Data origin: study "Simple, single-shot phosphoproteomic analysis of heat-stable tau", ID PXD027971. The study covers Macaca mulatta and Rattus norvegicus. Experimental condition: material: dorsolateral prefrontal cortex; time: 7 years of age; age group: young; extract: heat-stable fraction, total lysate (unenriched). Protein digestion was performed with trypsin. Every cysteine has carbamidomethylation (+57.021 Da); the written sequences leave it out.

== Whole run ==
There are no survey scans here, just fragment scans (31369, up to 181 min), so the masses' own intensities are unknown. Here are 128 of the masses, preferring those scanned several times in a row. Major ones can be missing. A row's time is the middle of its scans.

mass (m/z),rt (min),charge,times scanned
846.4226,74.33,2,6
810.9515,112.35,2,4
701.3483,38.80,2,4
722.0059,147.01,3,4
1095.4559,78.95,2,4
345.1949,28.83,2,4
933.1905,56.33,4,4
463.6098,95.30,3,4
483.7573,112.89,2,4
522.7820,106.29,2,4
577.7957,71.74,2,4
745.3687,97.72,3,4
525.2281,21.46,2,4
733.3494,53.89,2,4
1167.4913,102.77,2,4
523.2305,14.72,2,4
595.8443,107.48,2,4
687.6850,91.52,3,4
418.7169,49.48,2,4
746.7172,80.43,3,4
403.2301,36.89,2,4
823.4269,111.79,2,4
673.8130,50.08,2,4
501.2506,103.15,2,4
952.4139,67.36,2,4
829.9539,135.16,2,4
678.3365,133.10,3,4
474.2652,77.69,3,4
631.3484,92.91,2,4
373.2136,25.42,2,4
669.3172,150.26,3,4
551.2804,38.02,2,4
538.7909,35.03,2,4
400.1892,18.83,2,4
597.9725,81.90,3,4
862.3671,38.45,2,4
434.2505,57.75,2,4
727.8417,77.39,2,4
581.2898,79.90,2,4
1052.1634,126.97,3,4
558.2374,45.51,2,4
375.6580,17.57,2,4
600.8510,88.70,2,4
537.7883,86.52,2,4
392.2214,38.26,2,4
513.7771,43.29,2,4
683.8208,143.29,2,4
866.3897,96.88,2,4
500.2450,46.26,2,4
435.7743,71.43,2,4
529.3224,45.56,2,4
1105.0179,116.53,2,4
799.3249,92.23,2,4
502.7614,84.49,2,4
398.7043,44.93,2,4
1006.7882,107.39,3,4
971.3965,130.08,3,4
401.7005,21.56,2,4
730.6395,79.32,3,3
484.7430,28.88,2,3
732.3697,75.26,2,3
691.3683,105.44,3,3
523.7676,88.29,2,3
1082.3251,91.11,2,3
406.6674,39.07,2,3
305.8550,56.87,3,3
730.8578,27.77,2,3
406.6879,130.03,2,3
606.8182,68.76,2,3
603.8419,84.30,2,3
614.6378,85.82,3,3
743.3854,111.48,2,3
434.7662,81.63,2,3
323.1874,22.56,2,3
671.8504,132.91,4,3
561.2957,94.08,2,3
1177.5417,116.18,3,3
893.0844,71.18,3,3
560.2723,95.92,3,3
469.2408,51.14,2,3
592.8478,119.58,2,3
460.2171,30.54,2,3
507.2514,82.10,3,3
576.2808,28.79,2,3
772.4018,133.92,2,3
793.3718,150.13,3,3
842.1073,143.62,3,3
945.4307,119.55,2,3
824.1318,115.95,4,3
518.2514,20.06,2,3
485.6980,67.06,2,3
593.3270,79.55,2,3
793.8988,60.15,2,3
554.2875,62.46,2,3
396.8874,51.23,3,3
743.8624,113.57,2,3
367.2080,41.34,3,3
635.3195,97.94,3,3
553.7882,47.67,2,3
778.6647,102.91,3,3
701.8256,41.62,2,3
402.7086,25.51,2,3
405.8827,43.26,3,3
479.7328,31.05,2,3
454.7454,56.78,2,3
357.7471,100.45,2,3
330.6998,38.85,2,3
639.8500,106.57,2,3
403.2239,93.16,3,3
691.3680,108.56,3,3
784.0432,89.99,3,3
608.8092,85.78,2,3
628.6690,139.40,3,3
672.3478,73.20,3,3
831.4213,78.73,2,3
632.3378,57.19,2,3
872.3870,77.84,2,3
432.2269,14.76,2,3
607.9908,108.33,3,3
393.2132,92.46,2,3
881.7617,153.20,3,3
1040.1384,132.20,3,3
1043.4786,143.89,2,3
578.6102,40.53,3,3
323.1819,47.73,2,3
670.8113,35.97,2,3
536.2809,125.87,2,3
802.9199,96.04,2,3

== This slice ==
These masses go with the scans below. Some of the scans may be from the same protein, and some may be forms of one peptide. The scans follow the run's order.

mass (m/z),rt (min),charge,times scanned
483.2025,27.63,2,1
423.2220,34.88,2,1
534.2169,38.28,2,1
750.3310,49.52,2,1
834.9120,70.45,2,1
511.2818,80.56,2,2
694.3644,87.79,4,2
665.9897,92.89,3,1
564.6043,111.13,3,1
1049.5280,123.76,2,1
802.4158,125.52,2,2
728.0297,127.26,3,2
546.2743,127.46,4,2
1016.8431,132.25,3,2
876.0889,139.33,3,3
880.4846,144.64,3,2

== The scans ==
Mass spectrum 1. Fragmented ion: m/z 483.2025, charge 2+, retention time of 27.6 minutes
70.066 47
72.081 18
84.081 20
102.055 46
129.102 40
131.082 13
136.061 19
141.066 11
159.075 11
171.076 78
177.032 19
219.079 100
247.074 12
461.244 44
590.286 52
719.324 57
Best match: DMEEASQR
Certainty: probable
Fragment ions: y4 at 461.244; y5 at 590.286; y6 at 719.324; b2 at 247.074; a2 at 219.079; internal AS-CO at 131.082; internal AS-H2O at 141.066; internal AS at 159.075; immonium E at 102.055

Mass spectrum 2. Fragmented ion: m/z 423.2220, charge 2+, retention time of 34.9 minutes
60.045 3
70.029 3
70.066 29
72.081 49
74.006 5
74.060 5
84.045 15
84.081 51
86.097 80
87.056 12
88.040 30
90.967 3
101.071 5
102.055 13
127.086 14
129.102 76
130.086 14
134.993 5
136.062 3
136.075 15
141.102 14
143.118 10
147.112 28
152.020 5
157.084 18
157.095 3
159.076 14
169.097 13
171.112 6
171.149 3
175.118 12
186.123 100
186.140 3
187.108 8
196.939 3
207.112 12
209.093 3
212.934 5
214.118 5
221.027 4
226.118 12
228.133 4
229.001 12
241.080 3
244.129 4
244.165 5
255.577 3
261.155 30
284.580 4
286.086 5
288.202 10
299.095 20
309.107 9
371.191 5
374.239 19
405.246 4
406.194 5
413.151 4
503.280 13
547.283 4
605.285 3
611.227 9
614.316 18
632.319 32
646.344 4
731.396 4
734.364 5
Best match: NVEELNK
Certainty: secure
Fragment ions: y1 at 147.112; y2 at 261.155; y3 at 374.239; y4 at 503.280; y5 at 632.319; y6 at 731.396; b2 at 214.118; y1-H2O at 129.102; y1-NH3 at 130.086; y2-NH3 at 244.129; y5-H2O at 614.316; a1 at 87.056; a2 at 186.123; internal LN at 228.133; immonium V at 72.081; immonium E-H2O at 84.045; immonium K-NH3 at 84.081; immonium L/I at 86.097; immonium E at 102.055

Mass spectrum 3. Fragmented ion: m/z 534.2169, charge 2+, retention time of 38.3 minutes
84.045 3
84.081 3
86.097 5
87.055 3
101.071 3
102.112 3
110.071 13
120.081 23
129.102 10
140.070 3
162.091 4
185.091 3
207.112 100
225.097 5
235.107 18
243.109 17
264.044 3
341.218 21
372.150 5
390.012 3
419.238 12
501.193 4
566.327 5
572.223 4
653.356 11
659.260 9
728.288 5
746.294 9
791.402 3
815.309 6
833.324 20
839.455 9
Best match: SFSSSAEEHS
Certainty: secure
Fragment ions: y2 at 243.109; y3 at 372.150; y4 at 501.193; y5 at 572.223; y6 at 659.260; y7 at 746.294; y8 at 833.324; b2 at 235.107; y2-H2O at 225.097; y7-H2O at 728.288; y8-H2O at 815.309; a2 at 207.112; immonium E-H2O at 84.045; immonium H at 110.071; immonium F at 120.081
Looks chimeric with: QTSVSGPAPPK, charge 2, m/z 534.79; its peaks: y3 at 341.218; y6 at 566.327; y7 at 653.356; y9 at 839.455

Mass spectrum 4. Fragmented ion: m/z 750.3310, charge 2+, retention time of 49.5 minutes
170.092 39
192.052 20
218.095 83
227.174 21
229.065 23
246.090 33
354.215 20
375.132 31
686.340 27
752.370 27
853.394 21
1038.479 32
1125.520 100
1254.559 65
Best match: NMESANTNAYTQR
Certainty: probable
Fragment ions: y6 at 752.370; y9 at 1038.479; y10 at 1125.520; y11 at 1254.559; b2 at 246.090; b3 at 375.132; b2-NH3 at 229.065; a2 at 218.095

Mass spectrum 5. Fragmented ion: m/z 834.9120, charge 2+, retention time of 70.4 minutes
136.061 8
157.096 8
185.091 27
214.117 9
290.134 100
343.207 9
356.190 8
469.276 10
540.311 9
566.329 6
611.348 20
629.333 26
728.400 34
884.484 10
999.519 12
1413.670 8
Best match: AAALAAAAAQDPAASGAPSS
Certainty: probable
Fragment ions: y3 at 290.134; b3 at 214.117; b6 at 469.276; b7 at 540.311; b8 at 611.348; internal PS-CO at 157.096; internal PS at 185.091

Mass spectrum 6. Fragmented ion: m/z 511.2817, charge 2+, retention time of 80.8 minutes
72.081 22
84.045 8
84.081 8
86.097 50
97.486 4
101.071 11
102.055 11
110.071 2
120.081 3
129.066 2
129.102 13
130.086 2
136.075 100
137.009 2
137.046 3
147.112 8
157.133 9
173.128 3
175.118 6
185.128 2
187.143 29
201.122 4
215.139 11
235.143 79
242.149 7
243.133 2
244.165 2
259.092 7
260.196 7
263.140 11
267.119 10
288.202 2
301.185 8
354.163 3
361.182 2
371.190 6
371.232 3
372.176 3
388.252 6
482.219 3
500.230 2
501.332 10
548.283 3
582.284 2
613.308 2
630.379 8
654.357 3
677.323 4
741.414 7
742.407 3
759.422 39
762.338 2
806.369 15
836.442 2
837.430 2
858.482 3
Best match: YVEELQLK
Certainty: secure
Fragment ions: y1 at 147.112; y2 at 260.196; y3 at 388.252; y4 at 501.332; y5 at 630.379; y6 at 759.422; y7 at 858.482; b2 at 263.140; y1-H2O at 129.102; y1-NH3 at 130.086; y3-NH3 at 371.232; y6-H2O at 741.414; y6-NH3 at 742.407; a2 at 235.143; internal EL-CO at 215.139; internal LQ at 242.149; internal EL at 243.133; internal EE at 259.092; internal EEL-H2O at 354.163; internal ELQ at 371.190; internal EEL at 372.176; internal EELQ at 500.230; immonium V at 72.081; immonium E-H2O at 84.045; immonium K-NH3 at 84.081; immonium L/I at 86.097; immonium Q at 101.071; immonium E at 102.055; immonium Y at 136.075

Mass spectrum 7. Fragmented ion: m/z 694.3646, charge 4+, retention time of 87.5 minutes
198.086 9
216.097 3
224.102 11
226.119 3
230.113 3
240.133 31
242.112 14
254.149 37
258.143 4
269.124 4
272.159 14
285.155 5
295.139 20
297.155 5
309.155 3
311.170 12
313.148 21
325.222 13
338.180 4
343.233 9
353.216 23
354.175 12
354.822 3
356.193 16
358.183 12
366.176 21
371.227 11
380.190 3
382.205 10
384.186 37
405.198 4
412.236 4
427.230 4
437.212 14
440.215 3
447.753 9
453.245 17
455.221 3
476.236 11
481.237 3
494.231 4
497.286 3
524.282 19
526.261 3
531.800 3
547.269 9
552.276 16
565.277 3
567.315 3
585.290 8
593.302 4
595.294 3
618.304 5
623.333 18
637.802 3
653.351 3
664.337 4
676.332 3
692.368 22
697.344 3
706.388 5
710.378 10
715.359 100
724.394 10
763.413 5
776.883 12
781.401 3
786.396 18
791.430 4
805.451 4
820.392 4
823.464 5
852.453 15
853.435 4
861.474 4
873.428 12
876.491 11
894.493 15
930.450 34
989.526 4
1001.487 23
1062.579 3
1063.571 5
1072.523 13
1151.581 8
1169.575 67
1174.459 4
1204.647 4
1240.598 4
Best match: LASVPAGGAVAVSAAPGSAAPAAGSAPAAAEEK
Certainty: secure
Fragment ions: y3 at 405.198; y4 at 476.236; y5 at 547.269; y6 at 618.304; y7 at 715.359; y7++ at 358.183; y8 at 786.396; y9 at 873.428; y9++ at 437.212; y10 at 930.450; y11 at 1001.487; y12 at 1072.523; y13 at 1169.575; y13++ at 585.290; y18++ at 776.883; b3 at 272.159; b4 at 371.227; b9 at 724.394; b10 at 823.464; b11 at 894.493; y2-H2O at 258.143; y7-H2O at 697.344; b3-H2O at 254.149; b4-H2O at 353.216; b9-H2O at 706.388; b10-H2O at 805.451; b11-H2O at 876.491; b13-H2O at 1062.579; a4 at 343.233; internal GSA-H2O at 198.086; internal GSA at 216.097; internal PGS-H2O at 224.102; internal PAG at 226.119; internal SAA at 230.113; internal AAP at 240.133; internal PGS at 242.112; internal GGAV at 285.155; internal AAPG at 297.155; internal AAPA at 311.170; internal APGS at 313.148; internal PAGGA at 354.175; internal PGSAA at 384.186; internal PAAAE at 440.215; internal PAGGAV at 453.245; internal PAAGSA at 455.221; internal PGSAAP at 481.237

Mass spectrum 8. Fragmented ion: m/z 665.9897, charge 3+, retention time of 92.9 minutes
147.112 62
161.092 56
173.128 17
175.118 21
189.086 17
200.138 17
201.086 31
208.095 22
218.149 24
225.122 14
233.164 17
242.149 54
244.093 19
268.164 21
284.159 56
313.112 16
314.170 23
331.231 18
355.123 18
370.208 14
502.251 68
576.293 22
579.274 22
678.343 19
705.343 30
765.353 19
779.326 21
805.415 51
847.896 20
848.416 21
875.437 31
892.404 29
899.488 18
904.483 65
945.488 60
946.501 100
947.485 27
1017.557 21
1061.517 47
Best match: TSLFENDKDAGIENESVK
Certainty: probable
Fragment ions: y1 at 147.112; y5 at 576.293; y6 at 705.343; y8 at 875.437; y9 at 946.501; y10 at 1061.517; y15++ at 847.896; b2 at 189.086; y14-H2O++ at 765.353; b3-H2O at 284.159; a2 at 161.092; internal AGI at 242.149; internal DAG at 244.093

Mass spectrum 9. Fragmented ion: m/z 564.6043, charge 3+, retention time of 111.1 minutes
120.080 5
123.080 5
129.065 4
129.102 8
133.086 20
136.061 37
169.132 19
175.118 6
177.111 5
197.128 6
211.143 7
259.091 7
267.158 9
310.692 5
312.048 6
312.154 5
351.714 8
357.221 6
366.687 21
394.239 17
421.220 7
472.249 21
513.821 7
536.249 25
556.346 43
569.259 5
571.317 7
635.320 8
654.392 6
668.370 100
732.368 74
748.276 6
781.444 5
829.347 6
Best match: GAEEMETVIPVDVM[Oxidation]R
Certainty: secure
Fragment ions: y1 at 175.118; y3 at 421.220; y4 at 536.249; y5 at 635.320; y6 at 732.368; y6++ at 366.687; b2 at 129.065; b7 at 748.276; y3-CH4SO at 357.221; y4-CH4SO at 472.249; y5-CH4SO at 571.317; y6-CH4SO at 668.370; b8-H2O at 829.347; internal PVD at 312.154

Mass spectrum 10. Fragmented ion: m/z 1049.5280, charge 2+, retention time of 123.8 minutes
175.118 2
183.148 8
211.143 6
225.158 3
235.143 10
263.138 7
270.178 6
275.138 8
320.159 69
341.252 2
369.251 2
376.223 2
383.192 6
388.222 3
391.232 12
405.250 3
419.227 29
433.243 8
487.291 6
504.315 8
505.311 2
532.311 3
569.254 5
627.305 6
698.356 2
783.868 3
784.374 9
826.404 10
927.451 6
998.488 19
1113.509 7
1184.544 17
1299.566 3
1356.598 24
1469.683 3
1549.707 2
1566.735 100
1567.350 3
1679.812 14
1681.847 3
Best match: GVYVLPIGDADATGAATTSYR
Certainty: secure
Fragment ions: y1 at 175.118; y5 at 627.305; y8 at 826.404; y9 at 927.451; y10 at 998.488; y11 at 1113.509; y12 at 1184.544; y13 at 1299.566; y14 at 1356.598; y15 at 1469.683; y16 at 1566.735; y16++ at 783.868; y17 at 1679.812; b3 at 320.159; b4 at 419.227; b5 at 532.311; y16-NH3 at 1549.707; a4 at 391.232; a5 at 504.315; internal LP-CO at 183.148; internal LP at 211.143; internal VY-CO at 235.143; internal VY at 263.138; internal YVL at 376.223; internal PIGD at 383.192; internal PIGDAD at 569.254

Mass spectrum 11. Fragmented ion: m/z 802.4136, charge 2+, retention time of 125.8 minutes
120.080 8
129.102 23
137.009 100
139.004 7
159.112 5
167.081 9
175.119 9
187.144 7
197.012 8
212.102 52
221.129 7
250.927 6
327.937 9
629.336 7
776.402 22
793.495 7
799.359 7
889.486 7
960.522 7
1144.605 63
Best match: FTPNPSAIFQASAPR
Certainty: probable
Fragment ions: y1 at 175.119; y6 at 629.336; y7 at 776.402; y8 at 889.486; y9 at 960.522; y11 at 1144.605; a2 at 221.129; immonium F at 120.080

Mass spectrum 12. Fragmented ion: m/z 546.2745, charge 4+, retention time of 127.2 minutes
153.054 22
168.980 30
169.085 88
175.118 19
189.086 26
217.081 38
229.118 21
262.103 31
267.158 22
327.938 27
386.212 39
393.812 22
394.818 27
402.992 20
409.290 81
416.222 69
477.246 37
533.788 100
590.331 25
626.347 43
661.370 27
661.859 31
Best match: SESEVEEAAAIIAQRPDNPR
Certainty: probable
Fragment ions: y1 at 175.118; y3 at 386.212; y8++ at 477.246; y9++ at 533.788; y10++ at 590.331; y12++ at 661.370; b2 at 217.081; a2 at 189.086

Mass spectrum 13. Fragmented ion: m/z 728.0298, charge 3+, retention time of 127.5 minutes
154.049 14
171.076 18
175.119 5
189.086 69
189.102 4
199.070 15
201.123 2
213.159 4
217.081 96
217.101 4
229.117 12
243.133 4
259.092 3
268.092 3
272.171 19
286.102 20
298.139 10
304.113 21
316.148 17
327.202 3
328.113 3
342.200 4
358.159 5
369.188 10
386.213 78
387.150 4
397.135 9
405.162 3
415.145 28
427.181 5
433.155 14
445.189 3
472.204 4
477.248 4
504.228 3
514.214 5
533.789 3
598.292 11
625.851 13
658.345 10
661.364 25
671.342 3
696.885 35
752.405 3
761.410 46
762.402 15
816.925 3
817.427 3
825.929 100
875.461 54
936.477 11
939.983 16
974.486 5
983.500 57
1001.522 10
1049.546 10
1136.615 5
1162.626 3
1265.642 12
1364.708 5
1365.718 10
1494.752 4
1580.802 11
Same neutral mass as scan 12, at another charge and at about the same time. Shared peaks include scan 12's b2, y1, y3, y8++, y9++ and y12++.
Best match: SESEVEEAAAIIAQRPDNPR
Certainty: secure
Fragment ions: y1 at 175.119; y2 at 272.171; y3 at 386.213; y5 at 598.292; y8++ at 477.248; y9++ at 533.789; y11++ at 625.851; y12++ at 661.364; y13++ at 696.885; y14++ at 761.410; y15++ at 825.929; y16++ at 875.461; y17++ at 939.983; y18++ at 983.500; b2 at 217.081; b3 at 304.113; b4 at 433.155; y3-NH3 at 369.188; y9-NH3 at 1049.546; y10-NH3 at 1162.626; y14-H2O++ at 752.405; y15-H2O++ at 816.925; y18-H2O++ at 974.486; b2-H2O at 199.070; b3-H2O at 286.102; b4-H2O at 415.145; b5-H2O at 514.214; a2 at 189.086; a4 at 405.162; internal EV-CO at 201.123; internal EV at 229.117; internal EE at 259.092; internal SEV-H2O at 298.139; internal SEV at 316.148; internal AAAI at 327.202; internal EVE at 358.159; internal ESEV at 445.189; y15-H2O++ isotope at 817.427

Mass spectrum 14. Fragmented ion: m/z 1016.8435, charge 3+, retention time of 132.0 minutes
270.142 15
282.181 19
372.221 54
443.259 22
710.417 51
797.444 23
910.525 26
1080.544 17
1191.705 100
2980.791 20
Best match: NSFSFSDEKLNSPTDSTPALLSPAVAPQK
Certainty: uncertain
Fragment ions: y3 at 372.221; y4 at 443.259; y7 at 710.417; y8 at 797.444; y9 at 910.525; y12 at 1191.705; internal TPA at 270.142; internal PAL at 282.181

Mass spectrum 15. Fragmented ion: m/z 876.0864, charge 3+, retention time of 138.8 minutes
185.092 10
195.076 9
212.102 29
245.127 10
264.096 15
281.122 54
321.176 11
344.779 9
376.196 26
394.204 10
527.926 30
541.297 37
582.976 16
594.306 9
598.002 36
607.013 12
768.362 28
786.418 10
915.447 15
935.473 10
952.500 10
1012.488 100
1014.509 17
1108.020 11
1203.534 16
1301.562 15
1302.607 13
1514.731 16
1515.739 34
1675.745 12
Best match: NPSLPSKLDPFESSDPFSSSSVSSK
Certainty: probable
Fragment ions: y3 at 321.176; y6 at 594.306; y8 at 768.362; y9 at 915.447; y10 at 1012.488; y13 at 1301.562; y21++ at 1108.020; b2 at 212.102; b9 at 952.500; b2-NH3 at 195.076; b3-H2O at 281.122; b4-H2O at 394.204; b9-NH3 at 935.473; internal PS at 185.092; internal PF at 245.127; internal PSKLD at 541.297

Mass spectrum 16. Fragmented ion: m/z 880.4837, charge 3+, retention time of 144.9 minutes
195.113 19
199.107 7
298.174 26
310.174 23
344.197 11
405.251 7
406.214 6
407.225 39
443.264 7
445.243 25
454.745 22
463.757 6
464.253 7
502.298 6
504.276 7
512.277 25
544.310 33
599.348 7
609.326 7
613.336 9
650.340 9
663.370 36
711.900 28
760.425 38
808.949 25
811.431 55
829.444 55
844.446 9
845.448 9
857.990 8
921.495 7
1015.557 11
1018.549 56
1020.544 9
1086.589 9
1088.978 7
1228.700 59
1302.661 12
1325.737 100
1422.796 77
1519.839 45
Best match: TPVFVSPTPPPPPPPLPSALSTSSLR
Certainty: probable
Fragment ions: y6 at 650.340; y9 at 921.495; y10 at 1018.549; y13 at 1325.737; y13++ at 663.370; y14 at 1422.796; y14++ at 711.900; y15 at 1519.839; y15++ at 760.425; y16++ at 808.949; b2 at 199.107; b3 at 298.174; b4 at 445.243; b5 at 544.310; b8 at 829.444; b6-H2O at 613.336; b8-H2O at 811.431; internal PP at 195.113; internal PVF at 344.197; internal PPPL at 405.251; internal PVFV at 443.264; internal PPPPL at 502.298; internal PPPPPL at 599.348

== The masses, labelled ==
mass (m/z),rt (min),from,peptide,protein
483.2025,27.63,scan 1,DMEEASQR,CDKN1B
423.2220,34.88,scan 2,NVEELNK,CAP-Gly domain-containing protein (G7N627)
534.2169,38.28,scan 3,SFSSSAEEHS,SGTB
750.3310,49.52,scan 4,NMESANTNAYTQR,LUZP1
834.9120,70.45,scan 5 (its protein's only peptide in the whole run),AAALAAAAAQDPAASGAPSS,Large ribosomal subunit protein mL64 (A0A8J8XEB7) (rests on one peptide)
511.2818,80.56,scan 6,YVEELQLK,CAP-Gly domain-containing protein (G7N627)
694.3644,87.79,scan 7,LASVPAGGAVAVSAAPGSAAPAAGSAPAAAEEK,RPLP2
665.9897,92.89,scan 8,TSLFENDKDAGIENESVK,LUZP1
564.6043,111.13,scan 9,GAEEMETVIPVDVM[Oxidation]R,PARK7
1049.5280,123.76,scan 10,GVYVLPIGDADATGAATTSYR,MAP6D1
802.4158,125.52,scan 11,FTPNPSAIFQASAPR,MAP6D1
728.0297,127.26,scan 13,SESEVEEAAAIIAQRPDNPR,DBN1
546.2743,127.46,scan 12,SESEVEEAAAIIAQRPDNPR,DBN1
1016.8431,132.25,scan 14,NSFSFSDEKLNSPTDSTPALLSPAVAPQK (uncertain),"RGCC, if the peptide is right"
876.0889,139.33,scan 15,NPSLPSKLDPFESSDPFSSSSVSSK,EPS15L1
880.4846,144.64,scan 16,TPVFVSPTPPPPPPPLPSALSTSSLR,Wasf1

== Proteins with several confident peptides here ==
- Scans 2 and 6: 2 peptides of CAP-Gly domain-containing protein (EGK_04303, G7N627). These scans cover residues 957-964 and 1133-1139 of its 1438 residues.
- Scans 4 and 8: 2 peptides of Leucine zipper protein 1 (LUZP1, A0A1D5Q724). These scans cover residues 702-719 and 943-955 of its 1075 residues.
- Scans 10 and 11: 2 peptides of MAP6 domain-containing protein 1 (MAP6D1, H9FZZ6). These scans cover residues 114-134 and 181-195 of its 199 residues.